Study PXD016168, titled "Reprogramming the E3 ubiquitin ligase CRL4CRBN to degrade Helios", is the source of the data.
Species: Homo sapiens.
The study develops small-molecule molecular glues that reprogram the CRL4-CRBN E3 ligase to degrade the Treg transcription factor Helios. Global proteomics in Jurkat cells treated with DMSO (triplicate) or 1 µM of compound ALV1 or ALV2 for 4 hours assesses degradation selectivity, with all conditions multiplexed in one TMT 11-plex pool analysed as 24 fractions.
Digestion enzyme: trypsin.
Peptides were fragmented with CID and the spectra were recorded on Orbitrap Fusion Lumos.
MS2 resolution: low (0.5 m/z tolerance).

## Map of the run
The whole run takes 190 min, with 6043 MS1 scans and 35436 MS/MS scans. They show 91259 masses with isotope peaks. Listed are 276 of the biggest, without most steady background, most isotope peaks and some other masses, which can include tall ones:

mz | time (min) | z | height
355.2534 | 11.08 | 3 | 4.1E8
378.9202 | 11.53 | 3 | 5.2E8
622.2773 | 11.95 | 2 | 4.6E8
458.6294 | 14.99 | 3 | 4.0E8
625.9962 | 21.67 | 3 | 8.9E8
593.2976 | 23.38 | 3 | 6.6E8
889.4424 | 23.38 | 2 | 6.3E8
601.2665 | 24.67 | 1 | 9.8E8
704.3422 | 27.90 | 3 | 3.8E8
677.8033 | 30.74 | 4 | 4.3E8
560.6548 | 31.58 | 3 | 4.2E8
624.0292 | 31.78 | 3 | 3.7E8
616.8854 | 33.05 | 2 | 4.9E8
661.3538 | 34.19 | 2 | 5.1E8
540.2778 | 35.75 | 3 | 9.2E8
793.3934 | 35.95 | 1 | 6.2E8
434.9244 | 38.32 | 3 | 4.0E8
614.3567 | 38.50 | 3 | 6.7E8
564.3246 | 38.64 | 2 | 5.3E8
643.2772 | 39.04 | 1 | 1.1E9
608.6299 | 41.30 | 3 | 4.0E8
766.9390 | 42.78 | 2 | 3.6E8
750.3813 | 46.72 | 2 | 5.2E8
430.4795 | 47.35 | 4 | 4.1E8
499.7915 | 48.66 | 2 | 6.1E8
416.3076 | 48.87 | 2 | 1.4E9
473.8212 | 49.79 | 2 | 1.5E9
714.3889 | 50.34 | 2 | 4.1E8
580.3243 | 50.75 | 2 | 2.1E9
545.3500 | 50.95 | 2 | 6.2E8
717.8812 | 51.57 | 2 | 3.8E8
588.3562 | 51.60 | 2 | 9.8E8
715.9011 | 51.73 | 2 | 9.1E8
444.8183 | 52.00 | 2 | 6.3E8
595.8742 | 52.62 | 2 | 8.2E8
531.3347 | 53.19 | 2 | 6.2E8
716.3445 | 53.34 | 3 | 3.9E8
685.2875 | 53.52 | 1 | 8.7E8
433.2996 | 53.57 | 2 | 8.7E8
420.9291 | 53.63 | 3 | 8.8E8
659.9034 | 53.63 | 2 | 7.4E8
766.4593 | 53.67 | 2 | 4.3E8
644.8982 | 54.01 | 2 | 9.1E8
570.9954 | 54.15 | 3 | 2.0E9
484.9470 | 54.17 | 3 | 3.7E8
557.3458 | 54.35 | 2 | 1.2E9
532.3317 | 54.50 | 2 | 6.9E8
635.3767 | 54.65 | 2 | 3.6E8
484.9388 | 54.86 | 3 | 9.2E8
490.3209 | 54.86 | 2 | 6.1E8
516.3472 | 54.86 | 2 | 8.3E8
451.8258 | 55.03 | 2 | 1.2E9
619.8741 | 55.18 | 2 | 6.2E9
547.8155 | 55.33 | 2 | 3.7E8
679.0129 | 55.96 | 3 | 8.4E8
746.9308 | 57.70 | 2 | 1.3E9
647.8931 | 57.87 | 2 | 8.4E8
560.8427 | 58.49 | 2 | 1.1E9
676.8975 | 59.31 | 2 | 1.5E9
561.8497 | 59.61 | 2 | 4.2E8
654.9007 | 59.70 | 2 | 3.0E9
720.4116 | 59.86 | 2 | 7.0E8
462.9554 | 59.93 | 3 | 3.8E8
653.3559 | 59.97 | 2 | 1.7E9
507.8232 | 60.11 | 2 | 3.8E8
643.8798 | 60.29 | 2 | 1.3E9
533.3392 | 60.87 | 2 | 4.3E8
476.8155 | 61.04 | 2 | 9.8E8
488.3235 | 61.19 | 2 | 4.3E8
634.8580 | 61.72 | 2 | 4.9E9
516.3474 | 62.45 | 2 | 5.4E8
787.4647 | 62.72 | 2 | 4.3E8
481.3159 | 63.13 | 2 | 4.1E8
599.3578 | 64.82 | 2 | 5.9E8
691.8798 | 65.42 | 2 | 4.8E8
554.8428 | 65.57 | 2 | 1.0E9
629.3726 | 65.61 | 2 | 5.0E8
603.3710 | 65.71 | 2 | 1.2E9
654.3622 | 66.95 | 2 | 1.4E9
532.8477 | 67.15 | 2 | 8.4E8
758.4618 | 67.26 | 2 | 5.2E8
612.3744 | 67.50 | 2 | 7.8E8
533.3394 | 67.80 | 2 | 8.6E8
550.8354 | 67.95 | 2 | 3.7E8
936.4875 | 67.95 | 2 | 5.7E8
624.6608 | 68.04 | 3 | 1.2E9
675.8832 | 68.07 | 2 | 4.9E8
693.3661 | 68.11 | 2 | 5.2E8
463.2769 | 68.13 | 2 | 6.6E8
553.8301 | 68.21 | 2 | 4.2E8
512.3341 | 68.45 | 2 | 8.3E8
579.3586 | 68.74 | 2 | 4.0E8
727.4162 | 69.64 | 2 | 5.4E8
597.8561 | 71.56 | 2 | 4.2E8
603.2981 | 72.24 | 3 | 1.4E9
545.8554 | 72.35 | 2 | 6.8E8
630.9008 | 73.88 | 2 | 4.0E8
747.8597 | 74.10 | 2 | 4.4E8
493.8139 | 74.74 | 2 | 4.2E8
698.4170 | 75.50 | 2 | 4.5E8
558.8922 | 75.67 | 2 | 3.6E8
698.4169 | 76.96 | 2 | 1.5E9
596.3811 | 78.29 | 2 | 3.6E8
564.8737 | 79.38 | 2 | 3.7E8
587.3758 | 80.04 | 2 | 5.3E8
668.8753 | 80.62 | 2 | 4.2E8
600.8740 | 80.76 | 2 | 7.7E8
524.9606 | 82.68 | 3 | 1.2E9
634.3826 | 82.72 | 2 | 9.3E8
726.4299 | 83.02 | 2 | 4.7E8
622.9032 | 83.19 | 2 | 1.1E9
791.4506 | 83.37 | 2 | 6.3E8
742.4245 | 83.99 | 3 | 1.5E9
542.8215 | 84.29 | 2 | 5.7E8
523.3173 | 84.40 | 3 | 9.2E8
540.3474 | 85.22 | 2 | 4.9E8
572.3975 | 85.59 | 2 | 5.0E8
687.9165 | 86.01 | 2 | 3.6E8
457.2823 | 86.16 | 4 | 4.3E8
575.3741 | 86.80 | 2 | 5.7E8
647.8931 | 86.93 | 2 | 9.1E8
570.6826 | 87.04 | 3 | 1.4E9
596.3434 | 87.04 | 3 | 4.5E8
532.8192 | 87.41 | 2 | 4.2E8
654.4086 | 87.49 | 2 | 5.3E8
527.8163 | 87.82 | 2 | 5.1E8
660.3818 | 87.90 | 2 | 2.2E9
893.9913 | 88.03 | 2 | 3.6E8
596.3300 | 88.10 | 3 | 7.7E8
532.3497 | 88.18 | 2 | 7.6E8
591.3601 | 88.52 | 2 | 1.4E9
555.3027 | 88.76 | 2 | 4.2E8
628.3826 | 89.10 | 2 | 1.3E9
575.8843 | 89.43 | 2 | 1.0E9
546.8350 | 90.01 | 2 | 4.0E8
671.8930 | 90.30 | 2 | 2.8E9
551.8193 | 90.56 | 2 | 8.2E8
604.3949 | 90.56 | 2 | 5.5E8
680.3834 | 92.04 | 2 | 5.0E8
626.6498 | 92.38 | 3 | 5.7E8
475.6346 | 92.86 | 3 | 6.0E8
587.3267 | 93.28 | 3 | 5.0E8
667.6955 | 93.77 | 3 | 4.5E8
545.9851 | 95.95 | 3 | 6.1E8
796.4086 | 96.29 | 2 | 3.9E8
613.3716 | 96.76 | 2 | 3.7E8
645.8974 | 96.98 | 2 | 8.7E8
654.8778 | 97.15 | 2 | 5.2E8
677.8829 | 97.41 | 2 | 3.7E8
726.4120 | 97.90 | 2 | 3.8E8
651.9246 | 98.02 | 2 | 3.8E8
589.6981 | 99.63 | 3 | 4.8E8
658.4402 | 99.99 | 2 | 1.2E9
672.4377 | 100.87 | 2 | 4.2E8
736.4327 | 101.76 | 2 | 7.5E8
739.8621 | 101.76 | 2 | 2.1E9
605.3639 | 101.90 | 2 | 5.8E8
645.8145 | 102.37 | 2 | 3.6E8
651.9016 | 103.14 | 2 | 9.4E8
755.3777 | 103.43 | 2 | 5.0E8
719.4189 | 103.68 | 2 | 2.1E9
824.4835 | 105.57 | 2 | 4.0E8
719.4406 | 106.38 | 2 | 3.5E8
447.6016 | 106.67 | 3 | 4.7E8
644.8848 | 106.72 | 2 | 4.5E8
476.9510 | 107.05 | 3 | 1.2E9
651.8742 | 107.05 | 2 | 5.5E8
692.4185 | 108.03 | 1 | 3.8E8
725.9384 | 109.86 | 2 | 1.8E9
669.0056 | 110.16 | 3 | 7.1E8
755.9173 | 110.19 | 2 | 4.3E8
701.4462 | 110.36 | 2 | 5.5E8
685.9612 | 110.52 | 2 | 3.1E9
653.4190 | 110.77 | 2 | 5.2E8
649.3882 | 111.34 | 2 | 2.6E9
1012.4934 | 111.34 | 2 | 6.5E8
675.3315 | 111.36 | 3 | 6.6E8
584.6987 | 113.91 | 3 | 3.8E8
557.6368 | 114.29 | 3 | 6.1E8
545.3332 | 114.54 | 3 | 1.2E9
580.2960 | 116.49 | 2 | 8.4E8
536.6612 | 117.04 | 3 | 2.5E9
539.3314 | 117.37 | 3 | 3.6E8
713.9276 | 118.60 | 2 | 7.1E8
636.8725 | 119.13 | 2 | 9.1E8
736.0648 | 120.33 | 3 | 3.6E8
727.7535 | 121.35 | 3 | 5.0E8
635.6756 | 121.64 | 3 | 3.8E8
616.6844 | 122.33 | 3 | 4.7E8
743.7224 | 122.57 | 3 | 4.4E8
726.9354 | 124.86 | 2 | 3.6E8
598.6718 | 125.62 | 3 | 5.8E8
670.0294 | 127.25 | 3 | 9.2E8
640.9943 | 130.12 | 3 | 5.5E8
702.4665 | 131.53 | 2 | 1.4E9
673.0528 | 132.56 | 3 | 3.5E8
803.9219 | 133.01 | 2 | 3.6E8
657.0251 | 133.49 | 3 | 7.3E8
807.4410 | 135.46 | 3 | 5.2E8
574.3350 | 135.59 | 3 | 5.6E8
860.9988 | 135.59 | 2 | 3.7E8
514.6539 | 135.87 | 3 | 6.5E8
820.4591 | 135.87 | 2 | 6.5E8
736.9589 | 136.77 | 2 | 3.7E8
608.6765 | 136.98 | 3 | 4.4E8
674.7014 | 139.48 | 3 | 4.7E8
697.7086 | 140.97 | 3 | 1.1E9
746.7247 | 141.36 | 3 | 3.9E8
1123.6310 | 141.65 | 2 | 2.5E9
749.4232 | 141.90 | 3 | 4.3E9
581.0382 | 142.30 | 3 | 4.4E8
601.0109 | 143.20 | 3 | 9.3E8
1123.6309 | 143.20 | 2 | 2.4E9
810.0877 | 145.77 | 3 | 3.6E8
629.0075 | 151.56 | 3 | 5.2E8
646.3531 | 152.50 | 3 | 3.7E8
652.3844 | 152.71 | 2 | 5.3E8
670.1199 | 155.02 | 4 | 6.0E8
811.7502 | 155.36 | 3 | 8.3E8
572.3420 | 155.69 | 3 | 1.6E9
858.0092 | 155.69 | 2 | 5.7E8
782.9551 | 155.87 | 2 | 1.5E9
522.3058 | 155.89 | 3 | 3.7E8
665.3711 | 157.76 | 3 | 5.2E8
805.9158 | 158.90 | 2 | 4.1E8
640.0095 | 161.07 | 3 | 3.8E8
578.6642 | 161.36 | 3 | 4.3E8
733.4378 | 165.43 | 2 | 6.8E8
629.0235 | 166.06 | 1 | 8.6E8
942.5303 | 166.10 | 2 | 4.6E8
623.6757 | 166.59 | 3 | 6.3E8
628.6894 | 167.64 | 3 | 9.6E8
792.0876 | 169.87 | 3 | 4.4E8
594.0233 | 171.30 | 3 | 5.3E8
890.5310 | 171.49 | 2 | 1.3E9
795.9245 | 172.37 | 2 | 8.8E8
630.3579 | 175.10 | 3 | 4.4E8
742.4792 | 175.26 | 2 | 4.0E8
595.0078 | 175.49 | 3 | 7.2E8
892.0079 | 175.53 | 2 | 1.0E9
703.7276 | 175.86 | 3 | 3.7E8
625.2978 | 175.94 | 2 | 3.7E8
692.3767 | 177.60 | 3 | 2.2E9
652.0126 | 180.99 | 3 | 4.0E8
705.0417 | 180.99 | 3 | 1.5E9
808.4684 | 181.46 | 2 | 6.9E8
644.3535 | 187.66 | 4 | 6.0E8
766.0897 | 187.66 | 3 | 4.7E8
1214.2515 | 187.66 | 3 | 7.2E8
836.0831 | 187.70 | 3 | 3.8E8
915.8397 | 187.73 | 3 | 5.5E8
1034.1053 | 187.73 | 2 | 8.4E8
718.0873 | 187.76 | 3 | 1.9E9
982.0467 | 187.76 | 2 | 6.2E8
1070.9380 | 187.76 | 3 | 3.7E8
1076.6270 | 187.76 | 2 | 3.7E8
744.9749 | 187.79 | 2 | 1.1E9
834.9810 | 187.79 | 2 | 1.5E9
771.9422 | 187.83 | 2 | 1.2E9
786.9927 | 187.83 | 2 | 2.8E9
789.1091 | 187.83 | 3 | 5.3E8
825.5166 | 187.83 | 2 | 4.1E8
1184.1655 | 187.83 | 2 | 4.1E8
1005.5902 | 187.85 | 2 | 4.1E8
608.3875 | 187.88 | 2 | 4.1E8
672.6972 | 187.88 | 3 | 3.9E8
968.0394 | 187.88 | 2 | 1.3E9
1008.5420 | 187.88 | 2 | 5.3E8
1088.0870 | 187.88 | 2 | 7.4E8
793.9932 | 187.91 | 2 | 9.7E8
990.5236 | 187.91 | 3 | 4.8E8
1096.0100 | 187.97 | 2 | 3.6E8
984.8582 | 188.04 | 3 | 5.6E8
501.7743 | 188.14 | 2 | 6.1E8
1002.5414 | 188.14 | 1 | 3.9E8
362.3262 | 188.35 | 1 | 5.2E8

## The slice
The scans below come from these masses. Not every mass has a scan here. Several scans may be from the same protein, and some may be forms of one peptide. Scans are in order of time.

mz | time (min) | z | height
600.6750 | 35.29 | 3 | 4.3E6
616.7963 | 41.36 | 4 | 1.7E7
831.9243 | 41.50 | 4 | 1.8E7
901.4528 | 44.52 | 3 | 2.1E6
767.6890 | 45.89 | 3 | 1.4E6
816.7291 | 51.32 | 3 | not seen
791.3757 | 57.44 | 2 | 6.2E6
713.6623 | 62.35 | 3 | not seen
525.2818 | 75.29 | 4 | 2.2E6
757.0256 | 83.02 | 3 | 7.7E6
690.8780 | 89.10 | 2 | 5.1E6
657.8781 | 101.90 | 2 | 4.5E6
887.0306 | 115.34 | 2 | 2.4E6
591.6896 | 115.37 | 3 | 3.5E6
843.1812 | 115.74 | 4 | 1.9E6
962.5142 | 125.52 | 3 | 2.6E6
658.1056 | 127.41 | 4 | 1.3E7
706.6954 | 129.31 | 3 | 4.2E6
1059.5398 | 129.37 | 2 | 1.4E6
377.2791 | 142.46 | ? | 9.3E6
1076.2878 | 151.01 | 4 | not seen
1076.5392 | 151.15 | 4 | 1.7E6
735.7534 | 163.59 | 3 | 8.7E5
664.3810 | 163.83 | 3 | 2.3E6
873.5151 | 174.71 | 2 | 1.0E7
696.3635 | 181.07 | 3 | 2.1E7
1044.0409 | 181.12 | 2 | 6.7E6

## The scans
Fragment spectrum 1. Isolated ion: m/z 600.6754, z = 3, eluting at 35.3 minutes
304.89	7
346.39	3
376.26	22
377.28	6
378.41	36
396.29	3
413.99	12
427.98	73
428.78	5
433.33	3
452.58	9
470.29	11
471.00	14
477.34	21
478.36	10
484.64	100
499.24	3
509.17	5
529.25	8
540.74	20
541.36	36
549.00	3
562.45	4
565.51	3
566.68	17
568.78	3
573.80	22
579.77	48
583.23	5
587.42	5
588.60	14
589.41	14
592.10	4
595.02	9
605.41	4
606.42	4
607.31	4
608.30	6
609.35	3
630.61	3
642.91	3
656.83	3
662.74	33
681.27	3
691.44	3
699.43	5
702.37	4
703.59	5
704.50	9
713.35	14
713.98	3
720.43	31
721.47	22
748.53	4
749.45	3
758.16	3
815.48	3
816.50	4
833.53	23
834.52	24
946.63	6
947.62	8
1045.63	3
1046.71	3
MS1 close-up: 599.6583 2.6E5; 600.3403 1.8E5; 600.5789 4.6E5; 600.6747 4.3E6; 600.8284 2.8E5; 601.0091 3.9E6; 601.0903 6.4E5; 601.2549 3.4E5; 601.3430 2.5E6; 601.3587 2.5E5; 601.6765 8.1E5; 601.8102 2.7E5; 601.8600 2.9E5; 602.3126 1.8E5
Annotated peaks:
b7 2+: 484.64
b6 2+: 427.98
b5 2+: 378.41
b10 2+: 662.74
y4: 720.43
y5: 833.53
y1: 376.26
y2: 477.34
b8 2+: 540.74
b11 2+: 713.35
prec-H2O 3+: 595.02
y6: 946.63
y1 isotope: 377.28
b4: 608.30
y3-H2O: 587.42
y5-NH3: 816.50
y4-H2O: 702.37
y3: 605.41
b2-H2O: 396.29
y5-H2O: 815.48
b4 isotope: 609.35
y7: 1045.63
Interpretation: [TMT6plex]-SPGHM[Oxidation]VILDQTK[TMT6plex] [very high, 99%]
From: SAFB-like transcription modulator (SLTM, Q9NWH9)

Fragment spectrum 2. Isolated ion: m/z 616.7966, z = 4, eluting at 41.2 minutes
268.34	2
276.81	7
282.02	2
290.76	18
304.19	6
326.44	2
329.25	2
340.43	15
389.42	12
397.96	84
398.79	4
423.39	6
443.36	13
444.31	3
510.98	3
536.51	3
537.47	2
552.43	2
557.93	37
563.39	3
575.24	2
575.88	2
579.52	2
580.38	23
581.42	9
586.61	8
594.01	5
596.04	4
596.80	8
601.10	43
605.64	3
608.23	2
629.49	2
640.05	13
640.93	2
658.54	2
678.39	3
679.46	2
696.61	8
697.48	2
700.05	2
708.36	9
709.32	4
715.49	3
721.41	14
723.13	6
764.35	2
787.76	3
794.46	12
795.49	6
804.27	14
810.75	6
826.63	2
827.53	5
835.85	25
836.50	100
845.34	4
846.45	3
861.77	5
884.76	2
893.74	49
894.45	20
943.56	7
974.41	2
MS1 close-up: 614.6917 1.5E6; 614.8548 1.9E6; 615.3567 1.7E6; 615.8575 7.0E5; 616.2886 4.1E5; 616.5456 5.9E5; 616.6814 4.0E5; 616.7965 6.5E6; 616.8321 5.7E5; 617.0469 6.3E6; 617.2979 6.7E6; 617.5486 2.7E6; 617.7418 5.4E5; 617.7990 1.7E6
Annotated peaks:
b5 2+: 397.96
y15 2+: 893.74
y14 3+: 557.93
y14 2+: 835.85
b3 or y4: 580.38
b3 2+ or y4 2+: 290.76
b4 2+: 340.43
b17 3+: 721.41
b2: 443.36
b9 2+: 640.05
b5: 794.46
y6: 708.36
b13 3+: 586.61
b10 2+: 696.61
b5 isotope: 795.49
y2: 304.19
y10 2+: 594.01
y7: 845.34
y6 isotope: 709.32
b2 isotope: 444.31
y7 isotope: 846.45
y11 2+: 658.54
a3: 552.43
y8: 974.41
b1: 329.25
Interpretation: [TMT6plex]-VNHVDPEEEIVEHGAM[Oxidation]EER [very high, 99%]
From: Sperm-associated antigen 5 (SPAG5, Q96R06)

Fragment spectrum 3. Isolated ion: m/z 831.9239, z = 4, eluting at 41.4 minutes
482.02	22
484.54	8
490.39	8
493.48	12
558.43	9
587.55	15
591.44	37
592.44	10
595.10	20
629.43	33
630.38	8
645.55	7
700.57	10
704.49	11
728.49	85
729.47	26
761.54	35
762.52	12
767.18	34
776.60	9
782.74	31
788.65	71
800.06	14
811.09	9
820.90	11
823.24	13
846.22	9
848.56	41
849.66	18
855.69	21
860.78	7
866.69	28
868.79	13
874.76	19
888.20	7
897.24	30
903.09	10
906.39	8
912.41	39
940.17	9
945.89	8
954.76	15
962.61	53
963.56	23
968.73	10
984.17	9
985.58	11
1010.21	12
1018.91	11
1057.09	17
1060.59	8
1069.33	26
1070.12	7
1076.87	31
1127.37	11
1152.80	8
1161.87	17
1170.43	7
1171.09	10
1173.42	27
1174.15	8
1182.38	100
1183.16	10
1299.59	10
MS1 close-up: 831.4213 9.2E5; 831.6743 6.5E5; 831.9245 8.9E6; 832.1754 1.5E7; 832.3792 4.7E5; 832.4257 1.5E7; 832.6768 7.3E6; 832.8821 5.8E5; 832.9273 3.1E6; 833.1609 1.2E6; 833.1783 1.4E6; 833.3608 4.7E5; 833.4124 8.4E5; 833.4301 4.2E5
Annotated peaks:
y20 2+: 1182.38
b5: 728.49
y20 3+: 788.65
b7: 962.61
y6: 848.56
b24 3+: 912.41
y3: 591.44
y5: 761.54
b12 2+: 767.18
b4: 629.43
b18 2+: 1076.87
y15 2+: 897.24
y18 2+: 1069.33
b5 isotope: 729.47
b7 isotope: 963.56
b7 2+: 482.02
b9 2+: 595.10
y6 isotope: 849.66
y16 2+: 954.76
y9 2+: 587.55
y7 2+: 493.48
y5 isotope: 762.52
b19 2+: 1127.37
y7: 985.58
b17 2+ or y17 2+: 1018.91
y4: 704.49
y3 isotope: 592.44
b16 2+: 968.73
b3: 558.43
y2: 490.39
b4 isotope: 630.38
b10 2+: 645.55
b20 2+: 1170.43
y15-H2O 2+: 888.20
Interpretation: [TMT6plex]-SQLAVPHPETQDSSTQTDTSHSGITNK[TMT6plex] [very high, 99%]
From: Sperm-associated antigen 5 (SPAG5, Q96R06)

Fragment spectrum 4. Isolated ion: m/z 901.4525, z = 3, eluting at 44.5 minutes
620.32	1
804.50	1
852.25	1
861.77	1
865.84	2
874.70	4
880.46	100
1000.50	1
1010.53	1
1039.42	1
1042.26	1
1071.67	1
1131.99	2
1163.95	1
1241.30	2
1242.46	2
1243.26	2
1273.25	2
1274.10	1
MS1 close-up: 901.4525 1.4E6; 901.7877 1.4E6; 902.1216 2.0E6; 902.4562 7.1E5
Annotated peaks: -
Interpretation: [TMT6plex]-FGQGGAGPVGGQGPR[Methyl]GM[Oxidation]GPGTPAGYGR [very low, 30%]
From: Splicing factor, proline- and glutamine-rich (SFPQ, P23246), if the peptide is right

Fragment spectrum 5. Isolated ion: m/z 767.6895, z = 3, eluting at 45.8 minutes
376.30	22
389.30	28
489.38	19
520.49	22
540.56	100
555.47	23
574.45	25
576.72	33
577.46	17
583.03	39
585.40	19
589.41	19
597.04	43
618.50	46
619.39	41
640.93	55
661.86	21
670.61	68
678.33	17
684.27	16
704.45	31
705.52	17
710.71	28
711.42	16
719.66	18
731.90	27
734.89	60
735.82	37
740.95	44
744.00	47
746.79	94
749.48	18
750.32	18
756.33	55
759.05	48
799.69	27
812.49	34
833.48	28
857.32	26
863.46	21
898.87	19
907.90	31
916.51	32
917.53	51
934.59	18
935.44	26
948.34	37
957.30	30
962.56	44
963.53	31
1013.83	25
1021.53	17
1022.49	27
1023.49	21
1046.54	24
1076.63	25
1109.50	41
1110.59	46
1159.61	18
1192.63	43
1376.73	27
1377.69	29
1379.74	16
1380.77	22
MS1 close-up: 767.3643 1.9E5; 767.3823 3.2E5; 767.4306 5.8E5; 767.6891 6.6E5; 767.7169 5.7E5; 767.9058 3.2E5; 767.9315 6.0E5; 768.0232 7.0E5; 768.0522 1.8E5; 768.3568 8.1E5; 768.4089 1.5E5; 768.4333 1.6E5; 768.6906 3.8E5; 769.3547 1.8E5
Annotated peaks:
b7 2+: 540.56
b9 2+: 670.61
b10 2+: 734.89
y8: 962.56
b8: 1192.63
b8 2+: 597.04
y9: 1109.50
y6: 704.45
y8 isotope: 963.53
b14 2+: 957.30
y12-NH3 isotope: 1377.69
y7: 833.48
y3: 389.30
b11 2+: 799.69
y12-NH3: 1376.73
b6: 1022.49
b12 2+: 857.32
b15 2+: 1013.83
y9 2+: 555.47
b6 isotope: 1023.49
y5: 589.41
b3: 585.40
y6 isotope: 705.52
Interpretation: [TMT6plex]-HAM[Oxidation]YC[Carbamidomethyl]NGLM[Oxidation]EEDTVLTR [very high, 99%]
From: BRCA1-A complex subunit RAP80 (UIMC1, Q96RL1)

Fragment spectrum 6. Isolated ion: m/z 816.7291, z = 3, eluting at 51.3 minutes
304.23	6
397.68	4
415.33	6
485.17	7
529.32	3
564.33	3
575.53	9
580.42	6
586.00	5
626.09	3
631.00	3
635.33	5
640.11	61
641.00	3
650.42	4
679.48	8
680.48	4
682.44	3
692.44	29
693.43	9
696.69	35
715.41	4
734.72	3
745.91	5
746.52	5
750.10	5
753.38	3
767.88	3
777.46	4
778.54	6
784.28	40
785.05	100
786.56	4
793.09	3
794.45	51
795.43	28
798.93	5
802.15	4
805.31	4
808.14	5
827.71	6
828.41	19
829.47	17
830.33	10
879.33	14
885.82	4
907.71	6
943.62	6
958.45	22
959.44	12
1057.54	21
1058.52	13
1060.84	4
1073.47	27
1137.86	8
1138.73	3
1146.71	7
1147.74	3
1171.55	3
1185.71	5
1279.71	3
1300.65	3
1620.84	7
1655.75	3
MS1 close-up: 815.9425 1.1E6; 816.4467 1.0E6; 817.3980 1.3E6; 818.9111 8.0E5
Relative to scan 2, this peptide measures about 15.99 Da lighter. Shared peaks include that scan's b5, b9 2+, b10 2+ and y2. Shifted by that mass, divided by the ion's charge: that scan's y6 to 692.44, y7 to 829.47, y8 to 958.45, y10 2+ to 586.00, y11 2+ to 650.42.
Annotated peaks:
b9 2+: 640.11
b5: 794.45
b10 2+: 696.69
y6: 692.44
b5 isotope: 795.43
b17 2+: 1073.47
y8: 958.45
y9: 1057.54
y7: 829.47
b13 2+: 879.33
y9 isotope: 1058.52
y8 isotope: 959.44
y7 isotope: 830.33
y6 isotope: 693.43
b8 2+: 575.53
b18 2+: 1137.86
b4: 679.48
y2: 304.23
b3: 580.42
b14 2+: 907.71
b11 2+: 745.91
y10 2+: 586.00
y5: 635.33
b5-NH3: 777.46
b4 isotope: 680.48
y11 2+: 650.42
y9 2+: 529.32
b9-H2O 2+: 631.00
y4: 564.33
Interpretation: [TMT6plex]-VNHVDPEEEIVEHGAMEER [very high, 99%]
From: Sperm-associated antigen 5 (SPAG5, Q96R06)

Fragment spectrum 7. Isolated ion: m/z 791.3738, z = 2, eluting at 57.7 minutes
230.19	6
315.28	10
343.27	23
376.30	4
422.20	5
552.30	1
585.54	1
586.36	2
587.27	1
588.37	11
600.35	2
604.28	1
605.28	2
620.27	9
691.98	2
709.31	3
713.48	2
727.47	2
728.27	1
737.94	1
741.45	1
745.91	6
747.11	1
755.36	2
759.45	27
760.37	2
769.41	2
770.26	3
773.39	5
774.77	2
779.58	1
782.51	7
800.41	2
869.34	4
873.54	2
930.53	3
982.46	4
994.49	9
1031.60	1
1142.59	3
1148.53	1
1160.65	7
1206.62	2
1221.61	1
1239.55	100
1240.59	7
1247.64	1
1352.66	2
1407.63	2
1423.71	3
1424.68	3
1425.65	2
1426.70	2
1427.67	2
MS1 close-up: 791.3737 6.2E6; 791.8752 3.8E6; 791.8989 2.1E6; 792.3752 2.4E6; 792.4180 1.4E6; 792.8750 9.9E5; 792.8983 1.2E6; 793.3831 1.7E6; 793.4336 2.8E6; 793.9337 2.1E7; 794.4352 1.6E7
Annotated peaks:
y10: 1239.55
b1: 343.27
a1: 315.28
y10 2+: 620.27
y10 isotope: 1240.59
prec-H2O 2+: 782.51
b8: 1160.65
y3: 422.20
y7: 869.34
y8: 982.46
b6: 930.53
y6: 709.31
b5: 873.54
b4: 713.48
b10: 1407.63
b3: 600.35
b9: 1247.64
b7: 1031.60
Interpretation: [TMT6plex]-IPC[Carbamidomethyl]LC[Carbamidomethyl]GTESC[Carbamidomethyl]R [very high, 99%]
From: Histone-lysine N-methyltransferase SETD1A (SETD1A, O15047)

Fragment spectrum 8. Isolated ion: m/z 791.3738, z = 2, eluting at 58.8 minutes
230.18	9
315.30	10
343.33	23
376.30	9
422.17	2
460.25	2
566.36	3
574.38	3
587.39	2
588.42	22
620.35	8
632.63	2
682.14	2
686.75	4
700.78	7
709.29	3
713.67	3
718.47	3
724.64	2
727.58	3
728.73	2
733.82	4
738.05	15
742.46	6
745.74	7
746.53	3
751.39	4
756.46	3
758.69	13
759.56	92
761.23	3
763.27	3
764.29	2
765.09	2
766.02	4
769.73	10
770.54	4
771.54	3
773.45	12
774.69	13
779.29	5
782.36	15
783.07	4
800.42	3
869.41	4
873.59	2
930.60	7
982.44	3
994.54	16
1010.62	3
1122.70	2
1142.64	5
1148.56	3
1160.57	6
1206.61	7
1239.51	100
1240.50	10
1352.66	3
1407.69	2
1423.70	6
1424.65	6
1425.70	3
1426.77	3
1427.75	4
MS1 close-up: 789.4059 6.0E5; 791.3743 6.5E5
The same precursor as scan 7. The peaks in common include that scan's b8, b10, y3, y6, y7, y8, y10 and y10 2+.
Annotated peaks:
y10: 1239.51
b1: 343.33
prec-H2O 2+: 782.36
a1: 315.30
y10 isotope: 1240.50
y10 2+: 620.35
b6: 930.60
b8: 1160.57
y7: 869.41
y8: 982.44
y6: 709.29
b4: 713.67
y3: 422.17
b5: 873.59
b10: 1407.69
Interpretation: [TMT6plex]-IPC[Carbamidomethyl]LC[Carbamidomethyl]GTESC[Carbamidomethyl]R [very high, 99%]
From: Histone-lysine N-methyltransferase SETD1A (SETD1A, O15047)

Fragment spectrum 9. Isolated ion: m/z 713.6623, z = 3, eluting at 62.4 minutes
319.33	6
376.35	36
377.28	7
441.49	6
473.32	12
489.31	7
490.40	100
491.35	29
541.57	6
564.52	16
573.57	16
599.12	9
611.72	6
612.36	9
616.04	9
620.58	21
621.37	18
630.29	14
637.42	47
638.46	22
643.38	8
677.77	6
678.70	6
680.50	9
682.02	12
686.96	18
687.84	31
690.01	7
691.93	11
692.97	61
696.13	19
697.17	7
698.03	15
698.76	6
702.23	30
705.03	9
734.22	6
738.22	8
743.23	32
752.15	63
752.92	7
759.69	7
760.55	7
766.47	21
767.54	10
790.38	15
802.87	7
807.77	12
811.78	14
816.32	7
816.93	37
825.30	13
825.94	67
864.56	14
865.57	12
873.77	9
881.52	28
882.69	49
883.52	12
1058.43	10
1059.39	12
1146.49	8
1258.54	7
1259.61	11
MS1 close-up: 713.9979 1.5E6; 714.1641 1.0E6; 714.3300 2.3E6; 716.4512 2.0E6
Annotated peaks:
y2: 490.40
b13 2+: 752.15
b15 2+: 882.69
y3: 637.42
y1: 376.35
y2 isotope: 491.35
y5: 881.52
y3 isotope: 638.46
y4: 766.47
b10 2+: 573.57
y10 2+: 698.03
y5-NH3: 864.56
b5: 630.29
b14 2+ or b7-NH3: 825.30
y2-NH3: 473.32
y4 isotope: 767.54
b9: 1058.43
b5-H2O: 612.36
y1 isotope: 377.28
b11: 1258.54
b14-H2O 2+: 816.32
y7 2+: 541.57
y3 2+: 319.33
y5 2+: 441.49
Interpretation: DTFEHDPSESIDEFNK[TMT6plex] [very high, 99%]
From: Bcl-2-associated transcription factor 1 (BCLAF1, Q9NYF8)

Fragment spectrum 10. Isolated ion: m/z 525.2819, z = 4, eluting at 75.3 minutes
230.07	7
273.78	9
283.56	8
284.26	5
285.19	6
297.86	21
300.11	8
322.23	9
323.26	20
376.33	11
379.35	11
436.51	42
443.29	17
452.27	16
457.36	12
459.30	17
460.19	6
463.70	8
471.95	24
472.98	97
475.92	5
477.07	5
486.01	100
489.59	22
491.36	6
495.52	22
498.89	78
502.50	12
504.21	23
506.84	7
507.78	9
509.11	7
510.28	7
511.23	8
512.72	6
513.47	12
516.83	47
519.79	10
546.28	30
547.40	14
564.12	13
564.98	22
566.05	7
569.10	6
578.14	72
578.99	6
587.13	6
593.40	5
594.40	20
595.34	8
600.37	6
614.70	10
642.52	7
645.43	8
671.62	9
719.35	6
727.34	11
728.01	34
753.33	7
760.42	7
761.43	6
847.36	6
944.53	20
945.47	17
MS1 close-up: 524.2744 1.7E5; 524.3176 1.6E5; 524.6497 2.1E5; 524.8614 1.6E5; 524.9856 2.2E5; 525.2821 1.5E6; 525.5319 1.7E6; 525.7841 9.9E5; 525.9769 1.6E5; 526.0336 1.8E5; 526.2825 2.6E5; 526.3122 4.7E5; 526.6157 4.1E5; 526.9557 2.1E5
Annotated peaks:
b7 2+: 486.01
y8 2+: 472.98
b9 2+: 578.14
b6 2+: 436.51
y4: 546.28
y10 2+: 564.98
b4 2+: 297.86
y8: 944.53
y5 2+: 323.26
b4: 594.40
y3: 459.30
y4 isotope: 547.40
y13 3+: 502.50
b3: 457.36
b12 2+: 727.34
b5 2+: 379.35
y11 2+: 614.70
y12 2+: 671.62
y2: 322.23
y4 2+: 273.78
b4 isotope: 595.34
y5: 645.43
y6: 760.42
y3 isotope: 460.19
y7: 847.36
Interpretation: [TMT6plex]-AVGHYNVAIPSDVSHFR [very high, 99%]
From: Transmembrane protein 39B (TMEM39B, Q9GZU3)

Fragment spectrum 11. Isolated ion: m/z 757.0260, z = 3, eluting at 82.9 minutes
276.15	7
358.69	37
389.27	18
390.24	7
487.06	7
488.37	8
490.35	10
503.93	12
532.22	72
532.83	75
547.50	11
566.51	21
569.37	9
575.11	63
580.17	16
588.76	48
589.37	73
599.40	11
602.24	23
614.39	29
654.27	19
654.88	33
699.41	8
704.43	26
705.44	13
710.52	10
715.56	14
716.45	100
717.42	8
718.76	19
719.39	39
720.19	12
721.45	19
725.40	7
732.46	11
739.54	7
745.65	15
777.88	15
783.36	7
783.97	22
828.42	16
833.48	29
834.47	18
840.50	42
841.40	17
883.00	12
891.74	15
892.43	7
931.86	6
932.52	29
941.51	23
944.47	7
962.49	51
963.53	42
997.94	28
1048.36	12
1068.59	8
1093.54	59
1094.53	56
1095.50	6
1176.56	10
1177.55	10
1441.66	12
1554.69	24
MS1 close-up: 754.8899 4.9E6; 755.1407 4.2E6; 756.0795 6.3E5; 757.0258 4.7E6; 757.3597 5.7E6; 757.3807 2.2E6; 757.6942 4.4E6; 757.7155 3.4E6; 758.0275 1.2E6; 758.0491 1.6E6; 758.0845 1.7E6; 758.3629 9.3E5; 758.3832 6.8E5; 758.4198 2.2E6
Against scan 5, the neutral mass is about 31.99 Da lighter. Recurring here: scan 5's y3, y5, y6, y7 and y8. Moved by the same mass, divided by the ion's charge: scan 5's b9 2+ to 654.27, b10 2+ to 718.76, b11 2+ to 783.36, b15 2+ to 997.94.
Annotated peaks:
y5: 589.37
b7 2+: 532.22
y9: 1093.54
y8: 962.49
b8 2+: 588.76
y7: 833.48
b15 2+: 997.94
y6: 704.43
b9 2+: 654.27
b10 2+: 718.76
y7 isotope: 834.47
y3: 389.27
b13 2+: 891.74
y6 isotope: 705.44
b6 2+: 503.93
b16 2+: 1048.36
y9 2+: 547.50
b4: 732.46
b8: 1176.56
b3: 569.37
y4: 488.37
y8-H2O: 944.47
b5: 892.43
b11 2+: 783.36
y2: 276.15
b14-H2O 2+: 931.86
Interpretation: [TMT6plex]-HAMYC[Carbamidomethyl]NGLMEEDTVLTR [very high, 99%]
From: BRCA1-A complex subunit RAP80 (UIMC1, Q96RL1)

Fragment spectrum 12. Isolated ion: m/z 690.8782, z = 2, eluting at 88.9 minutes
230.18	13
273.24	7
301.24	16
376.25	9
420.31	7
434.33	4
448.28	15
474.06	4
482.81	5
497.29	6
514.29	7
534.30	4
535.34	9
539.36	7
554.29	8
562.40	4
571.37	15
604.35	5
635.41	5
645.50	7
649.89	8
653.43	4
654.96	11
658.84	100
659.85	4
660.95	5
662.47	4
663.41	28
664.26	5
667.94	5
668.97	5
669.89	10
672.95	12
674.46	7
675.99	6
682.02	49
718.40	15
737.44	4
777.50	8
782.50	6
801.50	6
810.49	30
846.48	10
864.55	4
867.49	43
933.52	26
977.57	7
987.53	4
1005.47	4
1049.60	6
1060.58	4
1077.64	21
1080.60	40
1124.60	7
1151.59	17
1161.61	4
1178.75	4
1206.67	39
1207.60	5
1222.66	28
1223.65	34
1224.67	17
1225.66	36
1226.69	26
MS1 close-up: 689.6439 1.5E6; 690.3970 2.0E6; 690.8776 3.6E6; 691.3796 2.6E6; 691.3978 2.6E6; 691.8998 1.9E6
Annotated peaks:
prec-H2O 2+: 682.02
b6: 867.49
y9: 1080.60
b9: 1206.67
b5: 810.49
b4: 663.41
y8: 933.52
b8: 1077.64
b1: 301.24
y5: 571.37
b2: 448.28
y6: 718.40
y7: 846.48
b3: 535.34
y5-NH3: 554.29
y4: 514.29
a2: 420.31
a1: 273.24
b4-H2O: 645.50
a8: 1049.60
a5: 782.50
y4-NH3: 497.29
a4: 635.41
b9 isotope: 1207.60
b4 isotope: 664.26
b8-NH3: 1060.58
a9: 1178.75
Interpretation: [TMT6plex]-AFSQFGPIER [very high, 99%]
From: Splicing factor, proline- and glutamine-rich (SFPQ, P23246)

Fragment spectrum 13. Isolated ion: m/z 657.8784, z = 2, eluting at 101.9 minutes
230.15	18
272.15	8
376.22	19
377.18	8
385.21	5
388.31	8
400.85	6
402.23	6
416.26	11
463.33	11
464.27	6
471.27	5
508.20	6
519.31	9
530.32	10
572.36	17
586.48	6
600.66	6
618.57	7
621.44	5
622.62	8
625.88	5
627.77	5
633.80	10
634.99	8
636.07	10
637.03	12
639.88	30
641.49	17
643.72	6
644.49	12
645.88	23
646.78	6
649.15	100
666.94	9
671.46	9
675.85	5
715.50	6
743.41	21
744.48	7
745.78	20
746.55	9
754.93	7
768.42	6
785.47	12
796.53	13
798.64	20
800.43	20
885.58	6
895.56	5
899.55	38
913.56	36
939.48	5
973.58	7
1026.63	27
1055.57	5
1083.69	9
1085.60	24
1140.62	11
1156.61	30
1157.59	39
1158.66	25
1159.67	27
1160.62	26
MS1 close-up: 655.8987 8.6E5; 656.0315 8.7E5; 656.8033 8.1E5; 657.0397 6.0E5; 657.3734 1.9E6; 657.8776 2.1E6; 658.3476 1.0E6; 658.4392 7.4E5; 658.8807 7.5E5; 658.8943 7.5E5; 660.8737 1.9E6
Annotated peaks:
prec-H2O 2+: 649.15
y9: 899.55
b6: 913.56
b7: 1026.63
b4: 743.41
b5: 800.43
y6: 572.36
b3: 644.49
y8: 785.47
b9: 1140.62
b1: 416.26
b2: 530.32
b8: 1083.69
y7: 671.46
y3-NH3: 272.15
a1: 388.31
b4 isotope: 744.48
y4: 402.23
a6: 885.58
y8-NH3: 768.42
a4: 715.50
y4-NH3: 385.21
b6-H2O: 895.56
a8: 1055.57
Interpretation: [TMT6plex]-WNNVGLLGGR [very high, 99%]
From: Leucine-rich repeat-containing protein 45 (LRRC45, Q96CN5)

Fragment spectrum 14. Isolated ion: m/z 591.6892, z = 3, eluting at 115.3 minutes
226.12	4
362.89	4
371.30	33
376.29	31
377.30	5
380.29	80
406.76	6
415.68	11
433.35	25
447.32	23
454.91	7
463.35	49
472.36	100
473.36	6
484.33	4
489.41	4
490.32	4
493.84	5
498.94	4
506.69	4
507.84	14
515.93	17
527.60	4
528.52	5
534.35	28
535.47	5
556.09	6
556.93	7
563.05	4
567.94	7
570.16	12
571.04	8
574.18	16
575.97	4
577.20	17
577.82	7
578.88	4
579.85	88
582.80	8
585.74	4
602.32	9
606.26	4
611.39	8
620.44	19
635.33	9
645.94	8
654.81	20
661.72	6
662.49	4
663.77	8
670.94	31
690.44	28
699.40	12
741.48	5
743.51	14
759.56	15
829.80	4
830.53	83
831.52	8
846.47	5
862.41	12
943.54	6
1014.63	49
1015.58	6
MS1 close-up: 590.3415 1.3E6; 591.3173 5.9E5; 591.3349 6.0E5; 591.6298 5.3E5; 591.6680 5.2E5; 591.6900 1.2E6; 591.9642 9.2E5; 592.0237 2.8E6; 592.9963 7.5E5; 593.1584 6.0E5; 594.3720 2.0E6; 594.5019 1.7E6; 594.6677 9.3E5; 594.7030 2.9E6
Annotated peaks:
y7 2+: 472.36
b6: 830.53
y5 2+: 380.29
y7-H2O 2+: 463.35
b8: 1014.63
y1: 376.29
b11 2+: 670.94
y3: 534.35
b12-H2O 2+: 690.44
y2: 433.35
b10 2+: 620.44
y8 2+: 515.93
y5: 759.56
b5: 743.51
b8 2+: 507.84
b12 2+: 699.40
b6 2+: 415.68
b6 isotope: 831.52
b10-H2O 2+: 611.39
b8 isotope: 1015.58
b6-H2O 2+: 406.76
y7: 943.54
y3 isotope: 535.47
y5-H2O: 741.48
y1 isotope: 377.30
y6: 846.47
b8-H2O 2+: 498.94
Interpretation: [TMT6plex]-LSLSLSPSPQTGK[TMT6plex] [very high, 99%]
From: Sperm-associated antigen 5 (SPAG5, Q96R06)

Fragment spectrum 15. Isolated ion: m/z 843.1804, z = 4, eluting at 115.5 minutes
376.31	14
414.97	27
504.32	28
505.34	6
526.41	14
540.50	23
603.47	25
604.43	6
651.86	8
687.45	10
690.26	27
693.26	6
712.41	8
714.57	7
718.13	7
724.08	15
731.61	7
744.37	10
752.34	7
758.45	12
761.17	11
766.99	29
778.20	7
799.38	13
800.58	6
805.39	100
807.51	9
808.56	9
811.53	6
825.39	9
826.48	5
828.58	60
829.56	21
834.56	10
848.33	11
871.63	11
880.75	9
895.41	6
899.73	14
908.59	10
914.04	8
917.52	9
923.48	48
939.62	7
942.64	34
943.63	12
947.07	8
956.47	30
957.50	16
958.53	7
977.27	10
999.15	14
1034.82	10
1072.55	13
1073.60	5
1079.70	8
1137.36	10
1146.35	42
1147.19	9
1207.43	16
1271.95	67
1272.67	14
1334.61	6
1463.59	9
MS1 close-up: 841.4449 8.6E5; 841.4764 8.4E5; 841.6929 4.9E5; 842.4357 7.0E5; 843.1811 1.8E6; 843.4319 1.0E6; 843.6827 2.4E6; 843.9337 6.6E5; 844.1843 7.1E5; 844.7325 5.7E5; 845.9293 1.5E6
Annotated peaks:
b20 3+: 805.39
b21 2+: 1271.95
y5: 828.58
b23 3+: 923.48
y17 2+: 1146.35
y14 2+ or b8: 942.64
b19 3+: 766.99
y2: 504.32
b17 3+: 690.26
y5 2+: 414.97
y3: 603.47
b9 2+: 540.50
y5 isotope: 829.56
b20 2+: 1207.43
b15-H2O 2+: 899.73
y1: 376.31
b25 3+: 999.15
y7: 1072.55
b6: 758.45
b7 or y20 3+: 871.63
b21 3+: 848.33
b5: 687.45
b17 2+: 1034.82
y12 2+: 834.56
b15 2+: 908.59
b16 2+: 977.27
b13 2+: 808.56
b22 3+: 880.75
b9: 1079.70
y11 2+: 778.20
y4: 731.61
y6-H2O: 939.62
y2 isotope: 505.34
y5-NH3: 811.53
y21 3+: 895.41
y3 isotope: 604.43
y7 isotope: 1073.60
Interpretation: [TMT6plex]-VTAGEALAHPYFESLHDTEDEPQVQK[TMT6plex] [very high, 99%]
From: Mitogen-activated protein kinase 12 (MAPK12, P53778)

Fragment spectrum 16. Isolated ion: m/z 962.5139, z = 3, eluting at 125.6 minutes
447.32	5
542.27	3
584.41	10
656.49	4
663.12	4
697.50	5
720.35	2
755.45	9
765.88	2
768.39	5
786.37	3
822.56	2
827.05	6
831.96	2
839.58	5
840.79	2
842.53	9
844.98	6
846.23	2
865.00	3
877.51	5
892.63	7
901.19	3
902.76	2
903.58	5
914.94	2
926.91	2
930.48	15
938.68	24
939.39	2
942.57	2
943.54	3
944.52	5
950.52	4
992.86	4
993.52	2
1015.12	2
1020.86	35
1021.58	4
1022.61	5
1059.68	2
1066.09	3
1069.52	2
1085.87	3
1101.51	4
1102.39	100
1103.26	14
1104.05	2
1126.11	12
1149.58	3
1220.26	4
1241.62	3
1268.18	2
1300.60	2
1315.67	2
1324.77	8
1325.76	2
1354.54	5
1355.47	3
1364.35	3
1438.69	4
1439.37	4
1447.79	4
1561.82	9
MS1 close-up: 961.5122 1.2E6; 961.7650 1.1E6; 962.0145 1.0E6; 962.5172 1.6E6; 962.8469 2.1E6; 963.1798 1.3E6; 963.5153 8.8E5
Annotated peaks:
y7: 938.68
y3: 584.41
b7: 755.45
b8: 842.53
b14: 1561.82
y11: 1324.77
y15 2+: 892.63
y6: 839.58
y4: 697.50
y17 2+: 1022.61
y2: 447.32
b13: 1447.79
b23 2+: 1220.26
b6: 656.49
y18 2+: 1066.09
y11 isotope: 1325.76
b19-H2O 2+: 1015.12
y6-NH3: 822.56
b20 2+: 1059.68
Interpretation: [TMT6plex]-GGPGSAVSPYPTFNPSSDVAALHK[TMT6plex]A [very high, 99%]
From: Annexin A1 (ANXA1, P04083)

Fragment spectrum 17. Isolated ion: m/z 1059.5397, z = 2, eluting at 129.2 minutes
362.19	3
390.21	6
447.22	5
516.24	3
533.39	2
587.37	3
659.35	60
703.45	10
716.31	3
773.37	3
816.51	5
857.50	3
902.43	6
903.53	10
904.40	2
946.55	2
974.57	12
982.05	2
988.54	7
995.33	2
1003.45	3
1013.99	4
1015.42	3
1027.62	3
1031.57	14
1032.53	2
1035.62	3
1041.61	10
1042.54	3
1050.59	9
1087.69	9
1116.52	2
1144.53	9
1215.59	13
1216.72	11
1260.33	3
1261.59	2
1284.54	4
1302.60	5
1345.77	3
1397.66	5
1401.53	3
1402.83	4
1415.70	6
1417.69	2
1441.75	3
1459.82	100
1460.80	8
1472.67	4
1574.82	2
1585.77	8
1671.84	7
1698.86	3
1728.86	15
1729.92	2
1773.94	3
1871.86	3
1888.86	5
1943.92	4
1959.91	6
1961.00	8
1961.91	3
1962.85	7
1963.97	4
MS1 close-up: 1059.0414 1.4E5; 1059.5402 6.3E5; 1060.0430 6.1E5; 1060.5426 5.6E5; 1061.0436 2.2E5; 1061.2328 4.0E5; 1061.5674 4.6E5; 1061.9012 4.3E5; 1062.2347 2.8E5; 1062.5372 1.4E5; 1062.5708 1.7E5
Annotated peaks:
y15: 1459.82
b4: 659.35
y18: 1728.86
b8: 1031.57
b10: 1215.59
y10: 974.57
y12: 1216.72
y9: 903.53
y7: 703.45
y11: 1087.69
b9: 1144.53
prec-H2O 2+: 1050.59
y15 isotope: 1460.80
b14: 1585.77
y17: 1671.84
b7: 902.43
b12: 1415.70
b1: 390.21
b12-H2O: 1397.66
b2: 447.22
b11: 1302.60
y8: 816.51
b11-H2O: 1284.54
b13: 1472.67
b18: 1943.92
y14: 1402.83
b15: 1698.86
y13: 1345.77
y15-H2O: 1441.75
b6: 773.37
a1: 362.19
a8: 1003.45
b5: 716.31
b8 isotope: 1032.53
y5: 533.39
a9: 1116.52
y9 isotope: 904.40
y18 isotope: 1729.92
y16: 1574.82
Interpretation: [TMT6plex]-C[Carbamidomethyl]GPDGGEEIASIGILSSAR [very high, 99%]
From: ATPase PAAT (PAAT, Q9H8K7)

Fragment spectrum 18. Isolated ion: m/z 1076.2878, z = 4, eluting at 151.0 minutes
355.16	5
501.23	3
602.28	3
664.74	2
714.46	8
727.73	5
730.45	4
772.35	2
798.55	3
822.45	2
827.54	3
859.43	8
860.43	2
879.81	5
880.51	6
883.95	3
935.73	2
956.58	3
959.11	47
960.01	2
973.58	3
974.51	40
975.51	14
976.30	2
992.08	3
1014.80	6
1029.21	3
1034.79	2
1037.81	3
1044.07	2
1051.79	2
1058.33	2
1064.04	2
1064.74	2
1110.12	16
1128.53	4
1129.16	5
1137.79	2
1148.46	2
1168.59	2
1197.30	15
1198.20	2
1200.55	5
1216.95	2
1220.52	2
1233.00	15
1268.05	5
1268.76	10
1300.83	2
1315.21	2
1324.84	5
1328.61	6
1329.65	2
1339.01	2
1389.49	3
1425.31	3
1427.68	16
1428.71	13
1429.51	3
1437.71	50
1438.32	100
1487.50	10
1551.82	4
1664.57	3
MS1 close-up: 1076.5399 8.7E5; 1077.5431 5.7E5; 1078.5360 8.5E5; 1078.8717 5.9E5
Annotated peaks:
y26 2+: 1437.71
y26 3+: 959.11
b7: 974.51
y30 3+: 1110.12
b11: 1427.68
y21 2+: 1197.30
y22 2+: 1233.00
b7 isotope: 975.51
b11 isotope: 1428.71
y27 2+: 1487.50
b6: 859.43
b10: 1328.61
b9: 1200.55
b5: 730.45
y25 2+: 1389.49
y30 2+: 1664.57
b4: 602.28
b3: 501.23
b10 isotope: 1329.65
b19 2+: 1137.79
b6 isotope: 860.43
Interpretation: [TMT6plex]-EAATQEDPEQVPELAAHEVSASEAEERPVAEEEILLR picked at isotope +1 [very high, 99%]
From: U3 small nucleolar RNA-associated protein 14 homolog C (UTP14C, Q5TAP6)

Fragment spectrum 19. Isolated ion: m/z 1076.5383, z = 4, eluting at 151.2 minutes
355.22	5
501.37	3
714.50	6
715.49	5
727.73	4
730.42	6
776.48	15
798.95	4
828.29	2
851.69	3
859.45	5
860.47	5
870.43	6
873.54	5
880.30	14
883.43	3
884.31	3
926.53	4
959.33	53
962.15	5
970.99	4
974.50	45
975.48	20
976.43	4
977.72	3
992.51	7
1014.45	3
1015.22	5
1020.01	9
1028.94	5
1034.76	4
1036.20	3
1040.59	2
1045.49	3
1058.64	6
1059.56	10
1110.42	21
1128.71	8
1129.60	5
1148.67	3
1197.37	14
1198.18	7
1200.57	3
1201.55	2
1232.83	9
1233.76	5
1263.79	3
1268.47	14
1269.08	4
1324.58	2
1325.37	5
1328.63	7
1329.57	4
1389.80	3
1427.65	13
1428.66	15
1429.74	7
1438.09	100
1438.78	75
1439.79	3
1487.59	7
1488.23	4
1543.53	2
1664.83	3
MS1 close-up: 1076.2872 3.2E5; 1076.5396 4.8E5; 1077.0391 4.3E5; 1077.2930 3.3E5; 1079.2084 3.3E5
Annotated peaks:
y26 2+: 1438.09
b7: 974.50
b7 isotope: 975.48
y26-H2O 2+: 1428.66
y21 2+: 1197.37
y23 2+: 1268.47
b11: 1427.65
y22 2+: 1232.83
b10: 1328.63
b5: 730.42
b6: 859.45
b10 isotope: 1329.57
y17 2+: 970.99
b9: 1200.57
b3: 501.37
b9 isotope: 1201.55
Interpretation: [TMT6plex]-EAATQEDPEQVPELAAHEVSASEAEERPVAEEEILLR picked at isotope +2 [high, 90%] or [TMT6plex]-EAATQEDPEQ[Deamidated]VPELAAHEVSASEAEERPVAEEEILLR picked at isotope +1 [very low, 5%]
A deamidated peptide is hard to tell from a heavier isotope of the unmodified one.
From: U3 small nucleolar RNA-associated protein 14 homolog C (UTP14C, Q5TAP6)

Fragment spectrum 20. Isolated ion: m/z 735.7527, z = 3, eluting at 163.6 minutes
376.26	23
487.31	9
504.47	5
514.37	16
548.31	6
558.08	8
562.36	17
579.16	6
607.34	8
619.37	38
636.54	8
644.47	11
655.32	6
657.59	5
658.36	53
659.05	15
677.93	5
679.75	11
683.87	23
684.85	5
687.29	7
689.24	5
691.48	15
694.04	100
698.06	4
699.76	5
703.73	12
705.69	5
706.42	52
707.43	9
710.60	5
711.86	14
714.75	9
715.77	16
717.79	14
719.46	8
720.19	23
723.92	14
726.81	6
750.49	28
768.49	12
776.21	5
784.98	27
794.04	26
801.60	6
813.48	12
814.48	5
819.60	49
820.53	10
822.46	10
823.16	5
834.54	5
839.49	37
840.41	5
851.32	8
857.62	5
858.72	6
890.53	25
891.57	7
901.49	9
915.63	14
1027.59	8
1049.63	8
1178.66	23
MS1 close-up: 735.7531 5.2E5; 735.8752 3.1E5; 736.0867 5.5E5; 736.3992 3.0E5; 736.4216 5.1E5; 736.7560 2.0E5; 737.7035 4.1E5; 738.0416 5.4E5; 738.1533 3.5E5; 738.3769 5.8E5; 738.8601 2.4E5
Annotated peaks:
b11 2+: 694.04
b10 2+: 658.36
y4: 706.42
y5: 819.60
y3: 619.37
b6: 839.49
b12 2+ or b5-H2O: 750.49
b13-H2O 2+: 784.98
b13 2+: 794.04
y6: 890.53
y1: 376.26
y10 2+: 683.87
b9: 1178.66
y2: 562.36
y7 2+: 514.37
b15 2+: 915.63
b14-H2O 2+: 813.48
b5: 768.49
b14 2+ or b6-NH3: 822.46
y5 isotope: 820.53
y4 isotope: 707.43
b2: 487.31
y11 2+: 719.46
b8: 1049.63
y7: 1027.59
y6 isotope: 891.57
b4: 655.32
b6 isotope: 840.41
Interpretation: [TMT6plex]-EQPAIAPIEHALSGWK[TMT6plex] [very high, 99%]
From: U3 small nucleolar RNA-associated protein 14 homolog C (UTP14C, Q5TAP6)

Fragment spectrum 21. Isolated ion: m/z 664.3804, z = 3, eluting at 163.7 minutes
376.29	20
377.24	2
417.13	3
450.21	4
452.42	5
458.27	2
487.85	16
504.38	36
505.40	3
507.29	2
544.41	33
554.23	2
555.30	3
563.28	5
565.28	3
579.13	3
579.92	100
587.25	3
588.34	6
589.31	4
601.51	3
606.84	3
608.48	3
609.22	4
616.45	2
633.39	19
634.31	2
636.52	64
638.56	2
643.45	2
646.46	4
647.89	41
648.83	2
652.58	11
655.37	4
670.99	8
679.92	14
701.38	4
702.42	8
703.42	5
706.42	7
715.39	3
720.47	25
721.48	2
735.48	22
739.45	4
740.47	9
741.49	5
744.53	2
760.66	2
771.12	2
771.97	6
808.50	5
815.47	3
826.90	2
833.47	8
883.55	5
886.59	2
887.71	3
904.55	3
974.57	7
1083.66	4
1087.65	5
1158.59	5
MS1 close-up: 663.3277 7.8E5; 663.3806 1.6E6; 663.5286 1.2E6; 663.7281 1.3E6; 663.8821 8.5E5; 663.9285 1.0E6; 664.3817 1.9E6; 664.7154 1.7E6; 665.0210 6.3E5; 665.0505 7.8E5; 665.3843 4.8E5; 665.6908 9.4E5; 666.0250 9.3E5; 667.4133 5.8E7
Annotated peaks:
b9 2+: 579.92
b10 2+: 636.52
y2: 504.38
b8 2+: 544.41
y4: 720.47
b12-H2O 2+: 735.48
y1: 376.29
y3: 633.39
b7 2+: 487.85
b11 2+: 679.92
b11-H2O 2+: 670.99
y5: 833.47
y4-H2O: 702.42
b7: 974.57
b8: 1087.65
b13 2+: 808.50
b9: 1158.59
y6: 904.55
y2 isotope: 505.40
y3 isotope: 634.31
y4 isotope: 721.48
y1 isotope: 377.24
Interpretation: [TMT6plex]-LQMTEAALALSEQK[TMT6plex] [very high, 99%]
From: Leucine-rich repeat-containing protein 45 (LRRC45, Q96CN5)

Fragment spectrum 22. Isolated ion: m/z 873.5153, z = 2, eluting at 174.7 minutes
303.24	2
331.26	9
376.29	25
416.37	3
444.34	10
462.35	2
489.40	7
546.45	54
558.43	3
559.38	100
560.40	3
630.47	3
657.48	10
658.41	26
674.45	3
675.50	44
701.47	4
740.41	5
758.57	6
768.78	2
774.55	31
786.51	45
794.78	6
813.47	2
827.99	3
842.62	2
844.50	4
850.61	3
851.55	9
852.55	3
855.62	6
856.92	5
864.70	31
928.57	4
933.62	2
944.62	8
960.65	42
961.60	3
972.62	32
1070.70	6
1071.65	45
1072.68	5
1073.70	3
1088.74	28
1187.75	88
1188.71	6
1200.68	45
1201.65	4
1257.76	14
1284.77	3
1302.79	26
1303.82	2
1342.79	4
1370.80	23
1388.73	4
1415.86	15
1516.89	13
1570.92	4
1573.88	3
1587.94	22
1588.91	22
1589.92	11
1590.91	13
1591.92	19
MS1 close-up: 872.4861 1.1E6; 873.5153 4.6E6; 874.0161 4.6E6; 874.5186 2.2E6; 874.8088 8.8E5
Annotated peaks:
b3: 559.38
y8: 1187.75
y3: 546.45
b7: 1071.65
b5: 786.51
b8: 1200.68
y4: 675.50
y6: 960.65
b6: 972.62
y5: 774.55
prec-H2O 2+: 864.70
y7: 1088.74
b4: 658.41
y9: 1302.79
y1: 376.29
b10: 1370.80
y10: 1415.86
b9: 1257.76
y4-H2O: 657.48
b2: 444.34
b1: 331.26
a6: 944.62
y2: 489.40
y8 isotope: 1188.71
a5: 758.57
y7-H2O: 1070.70
b7 isotope: 1072.68
a10: 1342.79
b8 isotope: 1201.65
a2: 416.37
b3 isotope: 560.40
y9-H2O: 1284.77
y6 isotope: 961.60
a4: 630.47
a1: 303.24
y9 isotope: 1303.82
Interpretation: [TMT6plex]-TLDVQWVEGLK[TMT6plex] [very high, 99%]
From: Lysine-specific demethylase 2B (KDM2B, Q8NHM5)

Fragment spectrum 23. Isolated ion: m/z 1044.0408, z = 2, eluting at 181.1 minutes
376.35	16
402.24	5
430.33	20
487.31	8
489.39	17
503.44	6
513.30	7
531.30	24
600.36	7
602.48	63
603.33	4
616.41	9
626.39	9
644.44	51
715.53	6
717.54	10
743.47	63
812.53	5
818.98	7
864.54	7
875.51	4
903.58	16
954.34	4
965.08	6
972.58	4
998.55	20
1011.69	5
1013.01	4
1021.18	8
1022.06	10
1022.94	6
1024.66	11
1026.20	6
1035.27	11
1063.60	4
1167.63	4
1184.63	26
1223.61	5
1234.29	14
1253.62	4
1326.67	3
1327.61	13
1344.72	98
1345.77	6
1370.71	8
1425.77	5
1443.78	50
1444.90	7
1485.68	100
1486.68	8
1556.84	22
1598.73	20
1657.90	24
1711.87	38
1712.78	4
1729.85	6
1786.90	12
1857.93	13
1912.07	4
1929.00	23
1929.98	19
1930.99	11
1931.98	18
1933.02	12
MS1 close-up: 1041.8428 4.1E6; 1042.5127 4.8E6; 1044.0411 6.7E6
Annotated peaks:
b10: 1485.68
y8: 1344.72
b5: 743.47
y3: 602.48
b4: 644.44
y9: 1443.78
b12: 1711.87
y7: 1184.63
b3: 531.30
y11: 1657.90
y10: 1556.84
b11: 1598.73
b2: 430.33
y2: 489.39
y1: 376.35
b6: 903.58
y8-NH3: 1327.61
y12: 1786.90
prec-H2O 2+: 1035.27
y6: 1024.66
y4: 717.54
b4-H2O: 626.39
a4: 616.41
b9: 1370.71
b10 isotope: 1486.68
y5: 864.54
b3-H2O: 513.30
y9 isotope: 1444.90
a5: 715.53
a3: 503.44
y8 isotope: 1345.77
b8: 1223.61
a2: 402.24
y9-H2O: 1425.77
b7: 1063.60
a6: 875.51
b12 isotope: 1712.78
y7-NH3: 1167.63
y3 isotope: 603.33
y8-H2O: 1326.67
Interpretation: [TMT6plex]-AETLVC[Carbamidomethyl]C[Carbamidomethyl]C[Carbamidomethyl]FDLLK[TMT6plex] [very high, 99%]
From: Sperm-associated antigen 5 (SPAG5, Q96R06)

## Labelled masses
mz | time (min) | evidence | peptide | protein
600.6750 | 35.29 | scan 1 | [TMT6plex]-SPGHM[Oxidation]VILDQTK[TMT6plex] | SLTM
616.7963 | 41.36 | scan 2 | [TMT6plex]-VNHVDPEEEIVEHGAM[Oxidation]EER | SPAG5
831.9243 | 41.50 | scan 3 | [TMT6plex]-SQLAVPHPETQDSSTQTDTSHSGITNK[TMT6plex] | SPAG5
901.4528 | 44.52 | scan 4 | [TMT6plex]-FGQGGAGPVGGQGPR[Methyl]GM[Oxidation]GPGTPAGYGR (only a guess) | SFPQ, if the peptide is right
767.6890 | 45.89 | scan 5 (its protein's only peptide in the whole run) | [TMT6plex]-HAM[Oxidation]YC[Carbamidomethyl]NGLM[Oxidation]EEDTVLTR | UIMC1 (rests on one peptide)
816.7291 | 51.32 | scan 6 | [TMT6plex]-VNHVDPEEEIVEHGAMEER | SPAG5
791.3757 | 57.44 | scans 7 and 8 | [TMT6plex]-IPC[Carbamidomethyl]LC[Carbamidomethyl]GTESC[Carbamidomethyl]R | SETD1A
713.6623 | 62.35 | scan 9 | DTFEHDPSESIDEFNK[TMT6plex] | BCLAF1
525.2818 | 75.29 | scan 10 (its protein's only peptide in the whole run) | [TMT6plex]-AVGHYNVAIPSDVSHFR | TMEM39B (rests on one peptide)
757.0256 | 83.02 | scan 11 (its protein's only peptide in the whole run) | [TMT6plex]-HAMYC[Carbamidomethyl]NGLMEEDTVLTR | UIMC1 (rests on one peptide)
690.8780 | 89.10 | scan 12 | [TMT6plex]-AFSQFGPIER | SFPQ
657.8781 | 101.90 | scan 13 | [TMT6plex]-WNNVGLLGGR | LRRC45
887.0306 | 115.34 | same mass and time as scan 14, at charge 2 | [TMT6plex]-LSLSLSPSPQTGK[TMT6plex] | SPAG5
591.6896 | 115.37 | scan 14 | [TMT6plex]-LSLSLSPSPQTGK[TMT6plex] | SPAG5
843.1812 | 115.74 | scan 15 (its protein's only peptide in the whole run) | [TMT6plex]-VTAGEALAHPYFESLHDTEDEPQVQK[TMT6plex] | MAPK12 (rests on one peptide)
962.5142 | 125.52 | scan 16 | [TMT6plex]-GGPGSAVSPYPTFNPSSDVAALHK[TMT6plex]A | ANXA1
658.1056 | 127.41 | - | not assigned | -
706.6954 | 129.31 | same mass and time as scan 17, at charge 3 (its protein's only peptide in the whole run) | [TMT6plex]-C[Carbamidomethyl]GPDGGEEIASIGILSSAR | PAAT (rests on one peptide)
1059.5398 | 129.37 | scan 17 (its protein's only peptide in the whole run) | [TMT6plex]-C[Carbamidomethyl]GPDGGEEIASIGILSSAR | PAAT (rests on one peptide)
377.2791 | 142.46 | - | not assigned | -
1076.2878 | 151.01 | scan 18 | [TMT6plex]-EAATQEDPEQVPELAAHEVSASEAEERPVAEEEILLR picked at isotope +1 | UTP14C
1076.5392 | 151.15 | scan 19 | [TMT6plex]-EAATQEDPEQVPELAAHEVSASEAEERPVAEEEILLR picked at isotope +2 | UTP14C
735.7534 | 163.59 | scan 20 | [TMT6plex]-EQPAIAPIEHALSGWK[TMT6plex] | UTP14C
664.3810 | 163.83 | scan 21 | [TMT6plex]-LQMTEAALALSEQK[TMT6plex] | LRRC45
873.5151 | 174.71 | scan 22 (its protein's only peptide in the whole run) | [TMT6plex]-TLDVQWVEGLK[TMT6plex] | KDM2B (rests on one peptide)
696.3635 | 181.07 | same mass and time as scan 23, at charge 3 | [TMT6plex]-AETLVC[Carbamidomethyl]C[Carbamidomethyl]C[Carbamidomethyl]FDLLK[TMT6plex] | SPAG5
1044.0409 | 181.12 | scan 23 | [TMT6plex]-AETLVC[Carbamidomethyl]C[Carbamidomethyl]C[Carbamidomethyl]FDLLK[TMT6plex] | SPAG5

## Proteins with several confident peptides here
- Scans 2, 3, 6, 14 and 23: 4 peptides of Sperm-associated antigen 5 (SPAG5, Q96R06). These scans cover residues 7-19, 260-278, 457-483 and 539-551 of its 1193 residues.
- Scans 13 and 21: 2 peptides of Leucine-rich repeat-containing protein 45 (LRRC45, Q96CN5). These scans cover residues 181-190 and 305-318 of its 670 residues.
- Scans 18, 19 and 20: 2 peptides of U3 small nucleolar RNA-associated protein 14 homolog C (UTP14C, Q5TAP6). These scans cover residues 163-178 and 384-420 of its 766 residues.